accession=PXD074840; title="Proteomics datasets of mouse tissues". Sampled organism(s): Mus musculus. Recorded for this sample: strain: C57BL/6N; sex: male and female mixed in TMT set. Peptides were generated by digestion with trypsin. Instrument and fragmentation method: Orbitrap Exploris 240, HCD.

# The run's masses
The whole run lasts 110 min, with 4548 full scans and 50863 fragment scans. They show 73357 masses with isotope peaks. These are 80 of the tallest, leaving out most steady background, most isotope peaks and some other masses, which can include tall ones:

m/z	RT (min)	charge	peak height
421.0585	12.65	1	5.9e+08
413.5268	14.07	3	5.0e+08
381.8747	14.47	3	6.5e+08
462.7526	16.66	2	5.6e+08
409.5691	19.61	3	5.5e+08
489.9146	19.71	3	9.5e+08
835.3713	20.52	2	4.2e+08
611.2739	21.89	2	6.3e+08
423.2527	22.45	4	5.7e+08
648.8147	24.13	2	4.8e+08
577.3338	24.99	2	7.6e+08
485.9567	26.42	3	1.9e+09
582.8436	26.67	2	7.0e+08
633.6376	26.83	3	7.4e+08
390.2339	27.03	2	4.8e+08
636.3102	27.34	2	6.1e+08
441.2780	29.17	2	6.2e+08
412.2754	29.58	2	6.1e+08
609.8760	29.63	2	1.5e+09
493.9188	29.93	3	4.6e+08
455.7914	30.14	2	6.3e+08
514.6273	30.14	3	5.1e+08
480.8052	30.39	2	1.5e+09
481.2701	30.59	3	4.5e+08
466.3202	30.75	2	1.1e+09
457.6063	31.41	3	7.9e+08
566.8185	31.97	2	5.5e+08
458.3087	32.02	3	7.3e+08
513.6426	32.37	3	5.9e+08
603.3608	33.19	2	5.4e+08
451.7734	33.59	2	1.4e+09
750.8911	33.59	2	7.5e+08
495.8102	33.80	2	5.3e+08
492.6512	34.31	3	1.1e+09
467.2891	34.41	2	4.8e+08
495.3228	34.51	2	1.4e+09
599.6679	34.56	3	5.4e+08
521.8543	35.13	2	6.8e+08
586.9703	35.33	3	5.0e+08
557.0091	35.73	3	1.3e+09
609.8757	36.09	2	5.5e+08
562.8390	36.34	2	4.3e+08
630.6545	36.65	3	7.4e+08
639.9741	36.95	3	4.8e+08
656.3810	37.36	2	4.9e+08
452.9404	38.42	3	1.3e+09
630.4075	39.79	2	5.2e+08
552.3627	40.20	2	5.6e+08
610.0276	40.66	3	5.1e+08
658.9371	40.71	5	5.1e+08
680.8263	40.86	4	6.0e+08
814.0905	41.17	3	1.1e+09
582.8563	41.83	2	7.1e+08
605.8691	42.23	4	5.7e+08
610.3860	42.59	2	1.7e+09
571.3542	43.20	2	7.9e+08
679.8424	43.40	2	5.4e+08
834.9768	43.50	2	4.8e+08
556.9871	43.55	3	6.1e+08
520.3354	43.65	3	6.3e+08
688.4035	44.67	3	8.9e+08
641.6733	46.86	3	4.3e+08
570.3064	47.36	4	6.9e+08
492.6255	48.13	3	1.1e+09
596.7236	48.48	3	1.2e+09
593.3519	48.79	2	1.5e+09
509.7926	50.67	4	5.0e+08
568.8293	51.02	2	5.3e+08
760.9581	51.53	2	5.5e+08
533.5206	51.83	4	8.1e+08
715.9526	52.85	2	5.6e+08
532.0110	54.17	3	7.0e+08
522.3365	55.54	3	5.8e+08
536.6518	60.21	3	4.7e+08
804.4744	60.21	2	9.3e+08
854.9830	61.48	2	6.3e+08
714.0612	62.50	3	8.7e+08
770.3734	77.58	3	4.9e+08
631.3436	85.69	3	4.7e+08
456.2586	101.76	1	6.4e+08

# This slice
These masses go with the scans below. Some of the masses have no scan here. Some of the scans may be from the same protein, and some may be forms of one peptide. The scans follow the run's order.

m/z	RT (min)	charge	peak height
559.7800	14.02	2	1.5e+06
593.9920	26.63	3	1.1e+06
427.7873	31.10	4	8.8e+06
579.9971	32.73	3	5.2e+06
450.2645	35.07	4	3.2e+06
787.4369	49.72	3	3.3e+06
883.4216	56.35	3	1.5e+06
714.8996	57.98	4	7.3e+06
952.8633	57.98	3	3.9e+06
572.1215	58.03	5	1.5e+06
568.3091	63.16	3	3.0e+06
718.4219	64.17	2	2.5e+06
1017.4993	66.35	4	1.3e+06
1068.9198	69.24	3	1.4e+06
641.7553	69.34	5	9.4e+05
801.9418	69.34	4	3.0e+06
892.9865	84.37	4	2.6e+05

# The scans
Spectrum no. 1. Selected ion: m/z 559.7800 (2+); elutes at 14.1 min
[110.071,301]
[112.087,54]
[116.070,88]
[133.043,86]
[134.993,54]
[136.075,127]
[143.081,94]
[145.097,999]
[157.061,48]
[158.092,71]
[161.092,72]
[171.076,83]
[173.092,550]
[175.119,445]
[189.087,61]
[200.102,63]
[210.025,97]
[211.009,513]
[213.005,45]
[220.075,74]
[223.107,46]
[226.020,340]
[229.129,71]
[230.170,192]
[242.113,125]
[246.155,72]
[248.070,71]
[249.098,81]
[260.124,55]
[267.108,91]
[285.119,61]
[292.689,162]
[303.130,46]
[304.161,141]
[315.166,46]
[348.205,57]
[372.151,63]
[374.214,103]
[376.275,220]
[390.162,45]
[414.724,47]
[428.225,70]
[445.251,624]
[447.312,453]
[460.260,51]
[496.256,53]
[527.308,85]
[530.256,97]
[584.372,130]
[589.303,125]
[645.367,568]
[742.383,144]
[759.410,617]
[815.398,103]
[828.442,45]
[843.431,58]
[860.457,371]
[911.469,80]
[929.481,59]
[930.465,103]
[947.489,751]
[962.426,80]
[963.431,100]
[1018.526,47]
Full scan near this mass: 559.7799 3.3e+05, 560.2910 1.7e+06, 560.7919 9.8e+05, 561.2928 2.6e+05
Proposed peptides: {"[TMT6plex]-TEEPEER": "90%"}
Peak identities: imm(R-NH3) at 112.087, y1-NH3 at 158.092, y1 at 175.119, tag ion at 230.170, y2 at 304.161, b2 at 460.260, y4 at 530.256, b3 at 589.303, b5 at 815.398

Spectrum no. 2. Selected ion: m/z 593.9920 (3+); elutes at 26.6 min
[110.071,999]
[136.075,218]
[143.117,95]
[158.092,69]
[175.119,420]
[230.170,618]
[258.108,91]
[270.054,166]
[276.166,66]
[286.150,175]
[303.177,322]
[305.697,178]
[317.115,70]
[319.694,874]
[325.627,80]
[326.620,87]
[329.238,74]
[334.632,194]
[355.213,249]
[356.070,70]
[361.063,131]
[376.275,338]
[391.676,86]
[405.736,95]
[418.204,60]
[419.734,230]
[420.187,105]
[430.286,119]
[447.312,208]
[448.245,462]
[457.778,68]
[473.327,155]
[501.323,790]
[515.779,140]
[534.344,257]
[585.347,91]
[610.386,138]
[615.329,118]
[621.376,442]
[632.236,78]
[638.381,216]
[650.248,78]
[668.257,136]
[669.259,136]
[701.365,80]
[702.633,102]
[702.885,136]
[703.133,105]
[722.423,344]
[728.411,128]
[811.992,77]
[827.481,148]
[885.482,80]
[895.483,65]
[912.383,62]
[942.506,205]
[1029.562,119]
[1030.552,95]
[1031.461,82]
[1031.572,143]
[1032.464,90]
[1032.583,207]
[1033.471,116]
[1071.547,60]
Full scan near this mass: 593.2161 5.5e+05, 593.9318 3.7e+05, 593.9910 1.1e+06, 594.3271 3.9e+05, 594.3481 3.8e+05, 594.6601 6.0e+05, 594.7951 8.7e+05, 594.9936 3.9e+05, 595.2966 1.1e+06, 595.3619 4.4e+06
Proposed peptides: {"[TMT6plex]-VTAHAEGYTSSAK[TMT6plex]": "99%"}
Peak identities: imm(H) at 110.071, imm(Y) at 136.075, tag ion at 230.170, int. AEG at 258.108, b4++ at 319.694, b1 at 329.238, b5++ at 355.213, y1 at 376.275, b6++ at 419.734, b2 at 430.286, y2 at 447.312, b7++ at 448.245, a3 at 473.327, b3 at 501.323, y3 at 534.344, a4 at 610.386, y4 at 621.376, b4 at 638.381, y5 at 722.423, y6 at 885.482, b7 at 895.483, y7 at 942.506, y8 at 1071.547

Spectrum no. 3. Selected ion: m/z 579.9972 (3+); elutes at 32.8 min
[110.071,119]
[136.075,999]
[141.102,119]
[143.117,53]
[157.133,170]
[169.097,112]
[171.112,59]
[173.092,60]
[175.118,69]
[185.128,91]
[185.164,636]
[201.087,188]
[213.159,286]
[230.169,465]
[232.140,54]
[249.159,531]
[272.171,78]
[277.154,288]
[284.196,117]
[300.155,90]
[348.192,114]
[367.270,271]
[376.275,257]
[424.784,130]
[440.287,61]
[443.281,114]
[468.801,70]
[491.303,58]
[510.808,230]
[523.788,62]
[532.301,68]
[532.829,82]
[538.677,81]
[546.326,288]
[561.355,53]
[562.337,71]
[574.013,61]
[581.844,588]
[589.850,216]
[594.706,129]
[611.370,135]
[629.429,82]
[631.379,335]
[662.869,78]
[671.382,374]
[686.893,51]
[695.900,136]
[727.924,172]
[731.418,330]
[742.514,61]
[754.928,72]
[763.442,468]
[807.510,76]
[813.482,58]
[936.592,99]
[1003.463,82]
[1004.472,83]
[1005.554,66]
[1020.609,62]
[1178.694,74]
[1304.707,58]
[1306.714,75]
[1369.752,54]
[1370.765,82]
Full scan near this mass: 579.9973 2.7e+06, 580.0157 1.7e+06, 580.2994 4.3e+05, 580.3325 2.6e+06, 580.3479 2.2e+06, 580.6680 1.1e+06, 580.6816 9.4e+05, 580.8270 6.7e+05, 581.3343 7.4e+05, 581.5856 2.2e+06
Proposed peptides: no peptide assigned

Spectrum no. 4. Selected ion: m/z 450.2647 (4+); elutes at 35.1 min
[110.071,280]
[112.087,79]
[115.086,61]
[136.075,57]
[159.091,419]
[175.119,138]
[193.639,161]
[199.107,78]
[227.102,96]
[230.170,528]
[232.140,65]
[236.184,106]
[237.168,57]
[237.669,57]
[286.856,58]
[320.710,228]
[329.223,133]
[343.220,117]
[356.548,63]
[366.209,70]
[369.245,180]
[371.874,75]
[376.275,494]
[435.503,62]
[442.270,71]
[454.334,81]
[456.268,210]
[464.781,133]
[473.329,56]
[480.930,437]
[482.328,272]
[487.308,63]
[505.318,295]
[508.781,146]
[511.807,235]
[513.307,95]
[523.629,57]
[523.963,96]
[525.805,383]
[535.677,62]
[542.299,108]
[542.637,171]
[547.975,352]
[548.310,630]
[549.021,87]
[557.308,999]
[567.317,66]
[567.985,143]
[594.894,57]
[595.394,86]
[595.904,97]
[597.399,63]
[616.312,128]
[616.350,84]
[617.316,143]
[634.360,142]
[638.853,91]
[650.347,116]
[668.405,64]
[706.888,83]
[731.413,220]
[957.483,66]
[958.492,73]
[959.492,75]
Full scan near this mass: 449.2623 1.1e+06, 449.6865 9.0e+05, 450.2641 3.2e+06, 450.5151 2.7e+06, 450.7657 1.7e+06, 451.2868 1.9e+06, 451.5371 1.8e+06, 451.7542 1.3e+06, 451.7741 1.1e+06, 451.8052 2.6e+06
Proposed peptides: {"[TMT6plex]-RLWPERPEEK[TMT6plex]": "99%"}
Peak identities: imm(R-NH3) at 112.087, imm(W) at 159.091, b1++ at 193.639, int. PE-CO at 199.107, int. PE at 227.102, tag ion at 230.170, b3++ at 343.220, b6+++ at 356.548, y4++ at 366.209, y7+++ at 371.874, y1 at 376.275, b5++ at 456.268, b2-NH3 at 482.328, y2-H2O at 487.308, y2 at 505.318, y6++ at 508.781, b6-NH3++ at 525.805, y7++ at 557.308, y3-H2O at 616.350, y3 at 634.360, b8-NH3++ at 638.853, y8++ at 650.347, b3-NH3 at 668.405, y9++ at 706.888, y4 at 731.413

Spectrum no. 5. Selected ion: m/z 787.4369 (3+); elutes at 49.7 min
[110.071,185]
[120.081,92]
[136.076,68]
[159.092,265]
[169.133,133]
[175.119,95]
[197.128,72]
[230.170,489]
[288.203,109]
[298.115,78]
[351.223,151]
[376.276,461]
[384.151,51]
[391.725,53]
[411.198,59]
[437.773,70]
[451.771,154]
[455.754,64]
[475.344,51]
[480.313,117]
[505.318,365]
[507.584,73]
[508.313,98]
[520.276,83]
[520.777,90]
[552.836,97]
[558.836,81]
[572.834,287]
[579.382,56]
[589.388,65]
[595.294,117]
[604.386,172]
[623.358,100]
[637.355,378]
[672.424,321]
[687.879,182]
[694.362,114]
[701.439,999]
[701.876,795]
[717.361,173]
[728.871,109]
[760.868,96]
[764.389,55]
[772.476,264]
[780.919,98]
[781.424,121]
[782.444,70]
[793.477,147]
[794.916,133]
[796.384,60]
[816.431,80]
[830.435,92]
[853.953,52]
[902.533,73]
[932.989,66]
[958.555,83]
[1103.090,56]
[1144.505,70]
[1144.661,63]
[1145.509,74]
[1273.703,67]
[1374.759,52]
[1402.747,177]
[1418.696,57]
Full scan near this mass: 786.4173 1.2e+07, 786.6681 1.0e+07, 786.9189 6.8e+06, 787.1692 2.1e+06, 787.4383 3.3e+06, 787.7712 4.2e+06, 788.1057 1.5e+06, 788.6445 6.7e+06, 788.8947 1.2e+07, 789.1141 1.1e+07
Proposed peptides: {"[TMT6plex]-K[TMT6plex]GEELEEEWAPVEK[TMT6plex]": "99%"}
Peak identities: imm(W) at 159.092, int. PV-CO at 169.133, int. PV at 197.128, tag ion at 230.170, y4++ at 351.223, y1 at 376.276, b4++ at 451.771, y2 at 505.318, b5++ at 508.313, b6++ at 572.834, y3 at 604.386, b7++ at 637.355, y4 at 701.439, b8++ at 701.876, y5 at 772.476, b9++ at 794.916, b10++ at 830.435, b4 at 902.533, y6 at 958.555, b6 at 1144.661, b7 at 1273.703, a8 at 1374.759, b8 at 1402.747

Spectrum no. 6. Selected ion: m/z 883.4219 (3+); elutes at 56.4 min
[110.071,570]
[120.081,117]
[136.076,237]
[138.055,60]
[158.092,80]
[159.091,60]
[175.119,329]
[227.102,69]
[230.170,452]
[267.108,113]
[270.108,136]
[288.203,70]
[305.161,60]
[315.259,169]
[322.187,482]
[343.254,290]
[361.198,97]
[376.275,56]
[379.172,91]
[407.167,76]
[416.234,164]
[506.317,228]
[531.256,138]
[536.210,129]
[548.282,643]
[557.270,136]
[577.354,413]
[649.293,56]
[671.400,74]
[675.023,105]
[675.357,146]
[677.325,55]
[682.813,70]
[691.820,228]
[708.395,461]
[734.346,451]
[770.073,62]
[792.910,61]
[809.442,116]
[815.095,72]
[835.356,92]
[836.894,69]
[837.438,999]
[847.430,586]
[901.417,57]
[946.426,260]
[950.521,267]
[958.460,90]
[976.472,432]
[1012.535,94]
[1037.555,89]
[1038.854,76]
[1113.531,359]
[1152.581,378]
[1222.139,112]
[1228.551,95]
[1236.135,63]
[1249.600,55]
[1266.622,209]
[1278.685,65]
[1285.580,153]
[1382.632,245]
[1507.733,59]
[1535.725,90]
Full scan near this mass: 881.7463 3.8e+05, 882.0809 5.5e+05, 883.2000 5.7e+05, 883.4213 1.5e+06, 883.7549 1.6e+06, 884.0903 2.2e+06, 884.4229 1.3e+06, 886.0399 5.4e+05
Proposed peptides: {"[TMT6plex]-IYAMEISDNPGDHELGEPEFR": "99%"}
Peak identities: imm(H) at 110.071, imm(F) at 120.081, imm(Y) at 136.076, y1-NH3 at 158.092, y1 at 175.119, int. EP at 227.102, tag ion at 230.170, int. HE at 267.108, int. PGD at 270.108, y2-NH3 at 305.161, a1 at 315.259, y2 at 322.187, b1 at 343.254, int. PGDH at 407.167, b2 at 506.317, y4-NH3 at 531.256, int. PGDHE at 536.210, y4 at 548.282, y9++ at 557.270, b3 at 577.354, int. PGDHEL at 649.293, y5 at 677.325, y12-H2O++ at 682.813, y12++ at 691.820, b4 at 708.395, y6 at 734.346, a5 at 809.442, b13++ at 836.894, b5 at 837.438, y7 at 847.430, b14++ at 901.417, b6 at 950.521, y8-H2O at 958.460, y8 at 976.472, b7 at 1037.555, y9 at 1113.531, b8 at 1152.581, y10 at 1228.551, b9-NH3 at 1249.600, b9 at 1266.622, y11 at 1285.580, y12 at 1382.632, a12 at 1507.733, b12 at 1535.725

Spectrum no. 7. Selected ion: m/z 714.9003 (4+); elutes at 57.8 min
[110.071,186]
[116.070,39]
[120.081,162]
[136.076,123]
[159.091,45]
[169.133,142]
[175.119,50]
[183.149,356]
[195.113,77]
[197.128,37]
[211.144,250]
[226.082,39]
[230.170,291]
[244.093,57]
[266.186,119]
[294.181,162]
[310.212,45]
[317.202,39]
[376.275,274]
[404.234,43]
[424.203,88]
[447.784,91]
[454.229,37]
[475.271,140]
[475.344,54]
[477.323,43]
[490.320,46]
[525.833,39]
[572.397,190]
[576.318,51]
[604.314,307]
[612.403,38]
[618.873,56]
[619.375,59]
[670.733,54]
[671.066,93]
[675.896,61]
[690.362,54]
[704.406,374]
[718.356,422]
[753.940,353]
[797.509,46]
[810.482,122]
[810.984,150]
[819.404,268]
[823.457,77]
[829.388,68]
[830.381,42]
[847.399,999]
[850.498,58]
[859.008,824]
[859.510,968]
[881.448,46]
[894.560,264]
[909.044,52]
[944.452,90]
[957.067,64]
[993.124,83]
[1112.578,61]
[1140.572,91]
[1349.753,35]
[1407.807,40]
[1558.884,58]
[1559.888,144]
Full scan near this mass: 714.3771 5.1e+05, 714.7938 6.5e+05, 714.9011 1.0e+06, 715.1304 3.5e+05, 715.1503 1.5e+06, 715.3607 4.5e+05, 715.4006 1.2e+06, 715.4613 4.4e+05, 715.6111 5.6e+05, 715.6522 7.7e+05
Proposed peptides: {"[TMT6plex]-SSAENEPPVPLVGNWRPPQPVK[TMT6plex]": "99%"}
Peak identities: imm(W) at 159.091, int. PV-CO at 169.133, int. PL-CO at 183.149, int. PP at 195.113, int. PV at 197.128, int. PL at 211.144, int. EN-H2O at 226.082, tag ion at 230.170, int. EN at 244.093, int. PPV at 294.181, int. VPL at 310.212, b1 at 317.202, y1 at 376.275, b2 at 404.234, y6++ at 447.784, b3 at 475.271, y2 at 475.344, y7++ at 525.833, y3 at 572.397, a4 at 576.318, b4 at 604.314, y8++ at 618.873, y8++ iso1 at 619.375, y16+++ at 670.733, y16+++ iso1 at 671.066, y9++ at 675.896, a5 at 690.362, y10++ at 704.406, b5 at 718.356, y11++ at 753.940, y5 at 797.509, y12++ at 810.482, y12++ iso1 at 810.984, a6 at 819.404, b6-H2O at 829.388, b6 at 847.399, y13-NH3++ at 850.498, y13++ at 859.008, y13++ iso1 at 859.510, y6 at 894.560, b7 at 944.452, y15++ at 957.067, a9 at 1112.578, b9 at 1140.572, y10 at 1407.807

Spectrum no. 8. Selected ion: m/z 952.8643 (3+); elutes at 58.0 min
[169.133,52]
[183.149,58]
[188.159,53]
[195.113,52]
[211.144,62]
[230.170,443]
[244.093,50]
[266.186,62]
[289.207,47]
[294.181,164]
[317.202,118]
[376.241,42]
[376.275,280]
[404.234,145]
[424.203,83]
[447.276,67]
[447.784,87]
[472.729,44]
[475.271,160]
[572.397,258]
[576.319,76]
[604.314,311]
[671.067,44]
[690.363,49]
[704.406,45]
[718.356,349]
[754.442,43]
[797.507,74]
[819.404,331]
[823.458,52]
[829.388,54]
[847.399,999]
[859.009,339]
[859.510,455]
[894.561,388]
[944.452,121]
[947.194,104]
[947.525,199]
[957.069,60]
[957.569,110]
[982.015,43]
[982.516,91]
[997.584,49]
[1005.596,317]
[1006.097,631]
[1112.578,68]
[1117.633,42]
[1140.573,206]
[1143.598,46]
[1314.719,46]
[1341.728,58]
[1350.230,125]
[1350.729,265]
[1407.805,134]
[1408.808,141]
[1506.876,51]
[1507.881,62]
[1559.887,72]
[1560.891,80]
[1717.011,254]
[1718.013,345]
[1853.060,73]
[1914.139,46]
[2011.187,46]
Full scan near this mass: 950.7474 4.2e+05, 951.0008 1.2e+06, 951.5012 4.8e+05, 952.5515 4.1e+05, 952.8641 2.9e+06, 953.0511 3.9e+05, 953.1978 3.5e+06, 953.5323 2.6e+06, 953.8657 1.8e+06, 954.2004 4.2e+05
The same neutral mass as scan 7, in a different charge state and at about the same time. The peaks in common include scan 7's y3, y5, y6, y6++, y10, y10++, y13++ and y15++.
Proposed peptides: {"[TMT6plex]-SSAENEPPVPLVGNWRPPQPVK[TMT6plex]": "99%"}
Peak identities: int. PL-CO at 183.149, int. PP at 195.113, int. PL at 211.144, tag ion at 230.170, int. EN at 244.093, a1 at 289.207, int. PPV at 294.181, b1 at 317.202, a2 at 376.241, y1 at 376.275, b2 at 404.234, a3 at 447.276, y6++ at 447.784, b3 at 475.271, y3 at 572.397, a4 at 576.319, b4 at 604.314, a5 at 690.363, y10++ at 704.406, b5 at 718.356, y5 at 797.507, a6 at 819.404, b6-H2O at 829.388, b6 at 847.399, y13++ at 859.009, y13++ iso1 at 859.510, y6 at 894.561, b7 at 944.452, p-NH3+++ at 947.194, p-NH3+++ iso1 at 947.525, y15++ at 957.069, y15++ iso1 at 957.569, b16++ at 982.015, b16++ iso1 at 982.516, y16++ at 1005.596, y16++ iso1 at 1006.097, a9 at 1112.578, b9 at 1140.573, y10 at 1407.805, y10 iso1 at 1408.808, y11 at 1506.876, y11 iso1 at 1507.881, y13 at 1717.011, y13 iso1 at 1718.013

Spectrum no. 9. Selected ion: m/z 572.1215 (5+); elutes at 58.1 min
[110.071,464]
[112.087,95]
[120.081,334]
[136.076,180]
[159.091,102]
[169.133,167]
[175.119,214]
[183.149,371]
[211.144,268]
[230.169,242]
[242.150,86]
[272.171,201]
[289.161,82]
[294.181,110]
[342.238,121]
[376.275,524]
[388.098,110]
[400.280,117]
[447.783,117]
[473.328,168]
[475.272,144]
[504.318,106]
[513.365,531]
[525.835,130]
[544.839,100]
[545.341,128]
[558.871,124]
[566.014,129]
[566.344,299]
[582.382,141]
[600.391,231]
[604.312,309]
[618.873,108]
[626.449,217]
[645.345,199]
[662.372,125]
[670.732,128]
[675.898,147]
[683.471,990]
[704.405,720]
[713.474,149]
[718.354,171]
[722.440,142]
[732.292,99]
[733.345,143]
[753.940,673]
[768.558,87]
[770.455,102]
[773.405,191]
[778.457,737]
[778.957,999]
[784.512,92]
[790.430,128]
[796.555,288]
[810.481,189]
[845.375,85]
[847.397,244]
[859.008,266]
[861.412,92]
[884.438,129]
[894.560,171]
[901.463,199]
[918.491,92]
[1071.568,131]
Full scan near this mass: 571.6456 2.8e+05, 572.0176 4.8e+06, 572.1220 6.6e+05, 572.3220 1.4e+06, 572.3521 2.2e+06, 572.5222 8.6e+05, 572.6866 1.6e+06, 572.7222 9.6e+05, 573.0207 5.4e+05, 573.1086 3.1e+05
The same neutral mass as scan 8, in a different charge state and at about the same time. The peaks in common include that scan's b4, b5, b6, y1, y6, y6++, y10++ and y13++.
Proposed peptides: {"[TMT6plex]-SSAENEPPVPLVGNWRPPQPVK[TMT6plex]": "98%"}
Peak identities: imm(R-NH3) at 112.087, imm(W) at 159.091, tag ion at 230.169, int. PPV at 294.181, y1 at 376.275, y6++ at 447.783, b3 at 475.272, int. PPVPL at 504.318, y7++ at 525.835, b4 at 604.312, y8++ at 618.873, y16+++ at 670.732, y9++ at 675.898, y10++ at 704.405, b5 at 718.354, y11++ at 753.940, y12++ at 810.481, b6 at 847.397, y13++ at 859.008, y6 at 894.560

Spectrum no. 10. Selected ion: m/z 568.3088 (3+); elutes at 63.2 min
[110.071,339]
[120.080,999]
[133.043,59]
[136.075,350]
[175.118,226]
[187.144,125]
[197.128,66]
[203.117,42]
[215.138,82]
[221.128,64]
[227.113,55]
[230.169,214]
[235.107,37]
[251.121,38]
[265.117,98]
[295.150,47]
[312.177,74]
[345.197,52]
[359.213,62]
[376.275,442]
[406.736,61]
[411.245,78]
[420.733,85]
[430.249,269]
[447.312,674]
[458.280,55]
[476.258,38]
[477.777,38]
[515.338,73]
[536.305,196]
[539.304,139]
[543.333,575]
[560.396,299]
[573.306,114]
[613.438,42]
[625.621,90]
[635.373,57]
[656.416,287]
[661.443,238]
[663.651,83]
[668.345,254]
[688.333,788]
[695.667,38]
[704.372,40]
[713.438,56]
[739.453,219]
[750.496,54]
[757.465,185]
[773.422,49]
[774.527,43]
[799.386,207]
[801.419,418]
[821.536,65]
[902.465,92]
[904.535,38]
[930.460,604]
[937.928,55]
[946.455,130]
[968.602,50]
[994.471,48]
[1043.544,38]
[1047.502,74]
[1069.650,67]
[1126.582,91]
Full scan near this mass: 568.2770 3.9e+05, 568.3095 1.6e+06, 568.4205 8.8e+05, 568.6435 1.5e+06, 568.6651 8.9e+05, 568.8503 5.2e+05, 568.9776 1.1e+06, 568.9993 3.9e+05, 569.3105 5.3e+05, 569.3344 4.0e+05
Proposed peptides: {"[TMT6plex]-EALLTFMEQVHR": "99%"}
Peak identities: imm(H) at 110.071, imm(F) at 120.080, y1 at 175.118, int. LT-CO at 187.144, int. LT-H2O at 197.128, int. LT at 215.138, tag ion at 230.169, y2-NH3 at 295.150, y2 at 312.177, b1 at 359.213, y3 at 411.245, b2 at 430.249, a3 at 515.338, y4 at 539.304, b3 at 543.333, b4 at 656.416, y5 at 668.345, b5-H2O at 739.453, b5 at 757.465, y6 at 799.386, b6 at 904.535, y7 at 946.455, y8 at 1047.502

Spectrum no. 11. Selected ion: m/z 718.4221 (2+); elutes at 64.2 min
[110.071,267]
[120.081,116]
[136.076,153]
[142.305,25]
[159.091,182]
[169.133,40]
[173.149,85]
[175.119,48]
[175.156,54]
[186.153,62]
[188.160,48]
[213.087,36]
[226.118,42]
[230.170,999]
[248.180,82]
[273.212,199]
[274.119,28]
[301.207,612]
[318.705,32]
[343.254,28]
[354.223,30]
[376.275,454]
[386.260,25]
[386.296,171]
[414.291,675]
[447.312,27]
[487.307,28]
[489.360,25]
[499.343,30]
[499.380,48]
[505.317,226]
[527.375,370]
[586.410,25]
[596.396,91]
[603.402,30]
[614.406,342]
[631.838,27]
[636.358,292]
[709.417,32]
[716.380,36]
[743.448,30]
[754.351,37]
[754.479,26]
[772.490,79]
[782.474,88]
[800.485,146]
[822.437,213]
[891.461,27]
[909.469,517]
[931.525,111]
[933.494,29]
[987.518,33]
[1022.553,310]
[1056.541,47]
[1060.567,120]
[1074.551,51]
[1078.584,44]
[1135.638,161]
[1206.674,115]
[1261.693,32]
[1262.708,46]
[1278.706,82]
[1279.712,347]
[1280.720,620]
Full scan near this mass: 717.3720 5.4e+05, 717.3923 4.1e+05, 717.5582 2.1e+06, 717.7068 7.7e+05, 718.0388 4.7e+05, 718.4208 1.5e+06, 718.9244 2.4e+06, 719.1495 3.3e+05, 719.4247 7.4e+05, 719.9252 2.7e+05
Proposed peptides: {"[TMT6plex]-AIISWMEK[TMT6plex]": "99%"}
Peak identities: imm(W) at 159.091, tag ion at 230.170, a1 at 273.212, int. SW at 274.119, b1 at 301.207, y1 at 376.275, a2 at 386.296, b2 at 414.291, y2-H2O at 487.307, a3 at 499.380, y2 at 505.317, b3 at 527.375, a4 at 586.410, b4-H2O at 596.396, b4 at 614.406, y3 at 636.358, p-H2O++ at 709.417, a5 at 772.490, b5-H2O at 782.474, b5 at 800.485, y4 at 822.437, y5-H2O at 891.461, y5 at 909.469, b6 at 931.525, y6 at 1022.553, b7 at 1060.567, y7 at 1135.638

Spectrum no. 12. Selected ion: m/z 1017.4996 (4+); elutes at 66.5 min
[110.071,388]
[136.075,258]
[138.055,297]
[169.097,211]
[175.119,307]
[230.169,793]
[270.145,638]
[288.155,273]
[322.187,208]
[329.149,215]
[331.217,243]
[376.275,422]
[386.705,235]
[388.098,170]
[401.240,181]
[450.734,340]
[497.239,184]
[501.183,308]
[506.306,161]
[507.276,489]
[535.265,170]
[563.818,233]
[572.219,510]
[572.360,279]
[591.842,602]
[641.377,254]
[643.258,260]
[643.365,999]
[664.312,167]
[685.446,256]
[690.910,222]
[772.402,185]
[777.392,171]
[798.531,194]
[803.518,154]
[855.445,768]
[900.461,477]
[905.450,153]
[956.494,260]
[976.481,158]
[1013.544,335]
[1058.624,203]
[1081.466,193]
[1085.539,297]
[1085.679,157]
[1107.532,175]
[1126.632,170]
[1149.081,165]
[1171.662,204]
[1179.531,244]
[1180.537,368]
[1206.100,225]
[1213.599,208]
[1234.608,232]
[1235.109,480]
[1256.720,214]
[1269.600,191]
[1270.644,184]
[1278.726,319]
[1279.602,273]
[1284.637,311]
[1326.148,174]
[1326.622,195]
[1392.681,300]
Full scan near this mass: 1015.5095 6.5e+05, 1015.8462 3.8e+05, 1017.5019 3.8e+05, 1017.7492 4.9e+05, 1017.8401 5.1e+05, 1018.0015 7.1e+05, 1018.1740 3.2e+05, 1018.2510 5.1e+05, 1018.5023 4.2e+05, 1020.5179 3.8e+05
Proposed peptides: {"[TMT6plex]-TPSQEQLLAEALAAARGEDDDGVSEAQETPDHAIFR": "90%"}
Peak identities: imm(H) at 110.071, y1 at 175.119, tag ion at 230.169, y2 at 322.187, b1 at 331.217, y4 at 506.306, b4 at 643.365, b5 at 772.402, y7 at 855.445, b6 at 900.461, y8 at 956.494, b7 at 1013.544, y9 at 1085.539, b8 at 1126.632, b21++ at 1206.100, y10 at 1213.599, b22++ at 1234.608, b22++ iso1 at 1235.109, y11 at 1284.637, y25-H2O++ at 1326.622

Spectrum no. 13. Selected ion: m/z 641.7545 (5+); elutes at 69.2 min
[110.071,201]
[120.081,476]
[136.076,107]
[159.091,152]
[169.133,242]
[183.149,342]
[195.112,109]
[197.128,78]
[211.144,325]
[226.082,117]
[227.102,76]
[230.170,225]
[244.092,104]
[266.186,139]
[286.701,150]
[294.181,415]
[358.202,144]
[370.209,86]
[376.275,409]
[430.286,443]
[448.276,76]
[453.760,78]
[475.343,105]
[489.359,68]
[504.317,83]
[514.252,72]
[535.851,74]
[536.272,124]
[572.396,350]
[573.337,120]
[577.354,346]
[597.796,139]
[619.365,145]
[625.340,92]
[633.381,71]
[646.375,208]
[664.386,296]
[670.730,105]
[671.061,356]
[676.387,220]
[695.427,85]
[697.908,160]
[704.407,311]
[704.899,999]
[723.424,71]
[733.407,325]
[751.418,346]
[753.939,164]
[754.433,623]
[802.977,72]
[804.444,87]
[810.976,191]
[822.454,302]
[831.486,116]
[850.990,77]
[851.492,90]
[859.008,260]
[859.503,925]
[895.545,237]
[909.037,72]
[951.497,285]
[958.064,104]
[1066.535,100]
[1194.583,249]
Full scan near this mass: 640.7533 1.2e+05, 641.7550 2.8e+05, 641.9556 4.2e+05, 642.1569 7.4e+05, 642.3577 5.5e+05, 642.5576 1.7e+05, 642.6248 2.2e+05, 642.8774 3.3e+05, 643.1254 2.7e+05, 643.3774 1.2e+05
Against scan 7, this peptide measures about 348.16 Da heavier. The peaks in common include that scan's y1, y2 and y3.
Proposed peptides: {"[TMT6plex]-SLFSSAENEPPVPLVGNWRPPQ[Deamidated]PVK[TMT6plex]": "95%"}
Peak identities: imm(F) at 120.081, imm(W) at 159.091, int. PV-CO at 169.133, int. PL-CO at 183.149, int. PP at 195.112, int. PV at 197.128, int. PL at 211.144, int. EN-H2O at 226.082, int. EP at 227.102, tag ion at 230.170, int. EN at 244.092, y3++ at 286.701, int. PPV at 294.181, y1 at 376.275, b2 at 430.286, y6++ at 448.276, y2 at 475.343, int. PPVPL at 504.317, int. GNWR at 514.252, y3 at 572.396, y13+++ at 573.337, b3 at 577.354, y8++ at 619.365, b4-H2O at 646.375, b4 at 664.386, y16+++ at 671.061, y9++ at 676.387, y10++ at 704.899, a5 at 723.424, b5-H2O at 733.407, b5 at 751.418, y11++ at 754.433, b6-H2O at 804.444, y12++ at 810.976, b6 at 822.454, y13-NH3++ at 850.990, y13-NH3++ iso1 at 851.492, y13++ at 859.503, y6 at 895.545, y14++ at 909.037, b7 at 951.497, b9 at 1194.583

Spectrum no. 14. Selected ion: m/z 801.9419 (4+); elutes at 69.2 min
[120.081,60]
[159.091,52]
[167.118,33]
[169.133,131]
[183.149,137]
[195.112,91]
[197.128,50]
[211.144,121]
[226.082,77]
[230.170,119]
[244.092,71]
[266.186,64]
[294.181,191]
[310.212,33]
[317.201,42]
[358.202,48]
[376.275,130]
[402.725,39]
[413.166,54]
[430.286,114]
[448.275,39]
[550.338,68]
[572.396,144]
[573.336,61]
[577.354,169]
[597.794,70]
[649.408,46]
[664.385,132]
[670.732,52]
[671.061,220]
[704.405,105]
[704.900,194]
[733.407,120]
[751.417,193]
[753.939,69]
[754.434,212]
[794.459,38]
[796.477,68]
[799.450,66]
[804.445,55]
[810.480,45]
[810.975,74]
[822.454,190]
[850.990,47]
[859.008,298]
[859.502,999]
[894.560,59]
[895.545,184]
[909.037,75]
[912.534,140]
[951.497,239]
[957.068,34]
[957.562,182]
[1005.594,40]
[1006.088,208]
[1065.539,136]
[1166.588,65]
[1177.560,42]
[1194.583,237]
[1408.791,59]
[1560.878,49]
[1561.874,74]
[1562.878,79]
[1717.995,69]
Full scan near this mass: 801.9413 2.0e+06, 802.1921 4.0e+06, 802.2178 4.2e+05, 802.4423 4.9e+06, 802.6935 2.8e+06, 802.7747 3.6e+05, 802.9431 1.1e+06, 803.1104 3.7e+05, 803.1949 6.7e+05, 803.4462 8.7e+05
The same neutral mass as scan 13, at another charge and at about the same time. The peaks in common include that scan's y6++, y10++, y11++, y12++, y13++, y13+++, y14++ and y16+++.
Proposed peptides: {"[TMT6plex]-SLFSSAENEPPVPLVGNWRPPQ[Deamidated]PVK[TMT6plex]": "60%", "[TMT6plex]-SLFSSAENEPPVPLVGN[Deamidated]WRPPQPVK[TMT6plex]": "35%"}
Peak identities (top candidate): imm(F) at 120.081, imm(W) at 159.091, int. PP-CO at 167.118, int. PV-CO at 169.133, int. PL-CO at 183.149, int. PP at 195.112, int. PV at 197.128, int. PL at 211.144, int. EN-H2O at 226.082, tag ion at 230.170, int. EN at 244.092, int. PPV at 294.181, int. VPL at 310.212, b1 at 317.201, y1 at 376.275, b2 at 430.286, y6++ at 448.275, y3 at 572.396, y13+++ at 573.336, b3 at 577.354, b4 at 664.385, y16+++ at 671.061, y10++ at 704.900, b5-H2O at 733.407, b5 at 751.417, y11++ at 754.434, a6 at 794.459, b6-H2O at 804.445, y12++ at 810.975, b6 at 822.454, y13-NH3++ at 850.990, y13++ at 859.502, y6 at 895.545, y14++ at 909.037, b7 at 951.497, y15++ at 957.562, y16++ at 1006.088, b8 at 1065.539, a9 at 1166.588, b9-NH3 at 1177.560, b9 at 1194.583, y10 at 1408.791, y13 at 1717.995

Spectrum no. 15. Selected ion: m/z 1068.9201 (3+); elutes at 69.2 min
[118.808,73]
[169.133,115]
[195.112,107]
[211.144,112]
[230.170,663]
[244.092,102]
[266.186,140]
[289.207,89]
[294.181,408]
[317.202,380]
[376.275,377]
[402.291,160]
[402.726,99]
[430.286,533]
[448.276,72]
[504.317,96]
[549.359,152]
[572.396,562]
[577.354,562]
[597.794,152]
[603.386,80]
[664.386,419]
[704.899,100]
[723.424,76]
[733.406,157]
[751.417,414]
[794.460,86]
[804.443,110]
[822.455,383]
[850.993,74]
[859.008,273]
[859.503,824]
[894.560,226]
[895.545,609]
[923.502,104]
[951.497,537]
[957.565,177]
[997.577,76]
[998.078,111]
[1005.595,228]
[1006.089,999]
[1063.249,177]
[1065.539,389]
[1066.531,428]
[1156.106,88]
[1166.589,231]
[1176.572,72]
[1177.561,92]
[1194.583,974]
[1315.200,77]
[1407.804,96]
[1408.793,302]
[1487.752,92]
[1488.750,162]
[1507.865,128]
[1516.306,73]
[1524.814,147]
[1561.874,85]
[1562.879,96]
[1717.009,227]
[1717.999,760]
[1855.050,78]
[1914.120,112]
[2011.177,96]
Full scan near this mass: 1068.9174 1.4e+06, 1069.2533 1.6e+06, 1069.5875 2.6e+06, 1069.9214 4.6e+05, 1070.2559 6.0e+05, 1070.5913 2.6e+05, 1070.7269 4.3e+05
Same neutral mass as scan 13, in a different charge state and at about the same time. Recurring here: that scan's b7, b9, y1, y3, y6, y6++, y10++ and y13++.
Proposed peptides: {"[TMT6plex]-SLFSSAENEPPVPLVGNWRPPQ[Deamidated]PVK[TMT6plex]": "65%", "[TMT6plex]-SLFSSAENEPPVPLVGN[Deamidated]WRPPQPVK[TMT6plex]": "25%"}
Peak identities (top candidate): int. PP at 195.112, int. PL at 211.144, tag ion at 230.170, int. EN at 244.092, a1 at 289.207, int. PPV at 294.181, b1 at 317.202, y1 at 376.275, a2 at 402.291, b2 at 430.286, y6++ at 448.276, int. PPVPL at 504.317, a3 at 549.359, y3 at 572.396, b3 at 577.354, int. PPVPLV at 603.386, b4 at 664.386, y10++ at 704.899, a5 at 723.424, b5-H2O at 733.406, b5 at 751.417, a6 at 794.460, b6-H2O at 804.443, b6 at 822.455, y13-NH3++ at 850.993, y13++ at 859.503, y6 at 895.545, a7 at 923.502, b7 at 951.497, y15++ at 957.565, y16-NH3++ at 997.577, y16-NH3++ iso1 at 998.078, y16++ at 1006.089, p-NH3+++ at 1063.249, b8 at 1065.539, a9 at 1166.589, b9-H2O at 1176.572, b9-NH3 at 1177.561, b9 at 1194.583, y10 at 1408.793, b12 at 1487.752, b12 iso1 at 1488.750, y11 at 1507.865, y13 at 1717.999, y15 at 1914.120, y16 at 2011.177

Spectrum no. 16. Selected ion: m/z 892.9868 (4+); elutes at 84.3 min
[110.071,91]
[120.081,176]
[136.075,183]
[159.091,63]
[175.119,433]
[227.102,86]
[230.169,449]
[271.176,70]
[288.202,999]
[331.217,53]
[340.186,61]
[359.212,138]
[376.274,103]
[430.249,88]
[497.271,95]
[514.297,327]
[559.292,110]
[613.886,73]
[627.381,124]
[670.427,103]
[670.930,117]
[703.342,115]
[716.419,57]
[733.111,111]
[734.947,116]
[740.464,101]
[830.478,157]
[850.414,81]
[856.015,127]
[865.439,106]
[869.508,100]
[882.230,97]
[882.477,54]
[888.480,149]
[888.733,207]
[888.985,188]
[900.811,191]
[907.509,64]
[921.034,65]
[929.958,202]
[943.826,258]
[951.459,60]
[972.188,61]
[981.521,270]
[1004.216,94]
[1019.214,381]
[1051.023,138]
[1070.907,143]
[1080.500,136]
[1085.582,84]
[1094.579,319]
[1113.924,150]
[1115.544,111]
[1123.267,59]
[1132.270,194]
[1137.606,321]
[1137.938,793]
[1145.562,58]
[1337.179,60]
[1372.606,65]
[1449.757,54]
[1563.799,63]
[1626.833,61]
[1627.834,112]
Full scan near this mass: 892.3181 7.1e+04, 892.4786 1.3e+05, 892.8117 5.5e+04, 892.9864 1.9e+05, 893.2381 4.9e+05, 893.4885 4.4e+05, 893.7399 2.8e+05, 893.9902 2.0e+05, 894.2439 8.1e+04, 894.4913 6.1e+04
Proposed peptides: {"[TMT6plex]-EAEGSFTEYEK[TMT6plex]EIEELK[TMT6plex]ELLPEIR": "99%"}
Peak identities: imm(F) at 120.081, imm(Y) at 136.075, y1 at 175.119, int. PE at 227.102, tag ion at 230.169, y2-NH3 at 271.176, y2 at 288.202, a1 at 331.217, int. LPE at 340.186, b1 at 359.212, b2 at 430.249, y4-NH3 at 497.271, y4 at 514.297, b3 at 559.292, y8++ at 613.886, y5 at 627.381, y9++ at 670.427, y9++ iso1 at 670.930, b5 at 703.342, y14+++ at 733.111, y10++ at 734.947, y6 at 740.464, y16+++ at 830.478, b6 at 850.414, y12++ at 856.015, b11++ at 865.439, y7 at 869.508, p-H2O++++ at 888.480, p-NH3++++ at 888.733, p-NH3++++ iso1 at 888.985, b17+++ at 900.811, b12++ at 929.958, b18+++ at 943.826, b7 at 951.459, b19+++ at 981.521, y21+++ at 1004.216, b20+++ at 1019.214, b14++ at 1051.023, y23+++ at 1070.907, b8 at 1080.500, b22+++ at 1094.579, b15++ at 1115.544, b23+++ at 1132.270, b10 at 1372.606

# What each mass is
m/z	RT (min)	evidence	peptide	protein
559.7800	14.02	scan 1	[TMT6plex]-TEEPEER	Aebp1
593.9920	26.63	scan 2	[TMT6plex]-VTAHAEGYTSSAK[TMT6plex]	Aebp1
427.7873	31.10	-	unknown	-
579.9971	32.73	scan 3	unknown	-
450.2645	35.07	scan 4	[TMT6plex]-RLWPERPEEK[TMT6plex]	Aebp1
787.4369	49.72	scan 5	[TMT6plex]-K[TMT6plex]GEELEEEWAPVEK[TMT6plex]	Aebp1
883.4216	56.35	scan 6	[TMT6plex]-IYAMEISDNPGDHELGEPEFR	Aebp1
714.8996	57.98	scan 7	[TMT6plex]-SSAENEPPVPLVGNWRPPQPVK[TMT6plex]	Ca3
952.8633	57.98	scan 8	[TMT6plex]-SSAENEPPVPLVGNWRPPQPVK[TMT6plex]	Ca3
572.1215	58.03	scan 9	[TMT6plex]-SSAENEPPVPLVGNWRPPQPVK[TMT6plex]	Ca3
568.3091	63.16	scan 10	[TMT6plex]-EALLTFMEQVHR	Aebp1
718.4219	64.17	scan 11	[TMT6plex]-AIISWMEK[TMT6plex]	Aebp1
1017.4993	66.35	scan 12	[TMT6plex]-TPSQEQLLAEALAAARGEDDDGVSEAQETPDHAIFR	Aebp1
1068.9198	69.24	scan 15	[TMT6plex]-SLFSSAENEPPVPLVGNWRPPQ[Deamidated]PVK[TMT6plex] (site uncertain)	Ca3
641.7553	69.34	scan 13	[TMT6plex]-SLFSSAENEPPVPLVGNWRPPQ[Deamidated]PVK[TMT6plex]	Ca3
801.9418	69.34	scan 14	[TMT6plex]-SLFSSAENEPPVPLVGNWRPPQ[Deamidated]PVK[TMT6plex] (site uncertain)	Ca3
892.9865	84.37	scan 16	[TMT6plex]-EAEGSFTEYEK[TMT6plex]EIEELK[TMT6plex]ELLPEIR	Nasp

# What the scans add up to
- Scans 1, 2, 4, 5, 6, 10, 11 and 12: 8 peptides of Adipocyte enhancer-binding protein 1 (Aebp1, Q640N1). These scans cover residues 261-277, 360-373, 590-610, 737-744, 769-804, 886-897 and 944-956 of its 1128 residues.
- Scans 7, 8, 9, 13, 14 and 15: 2 peptides of Carbonic anhydrase 3 (Ca3, P16015). These scans cover residues 227-251 of its 260 residues.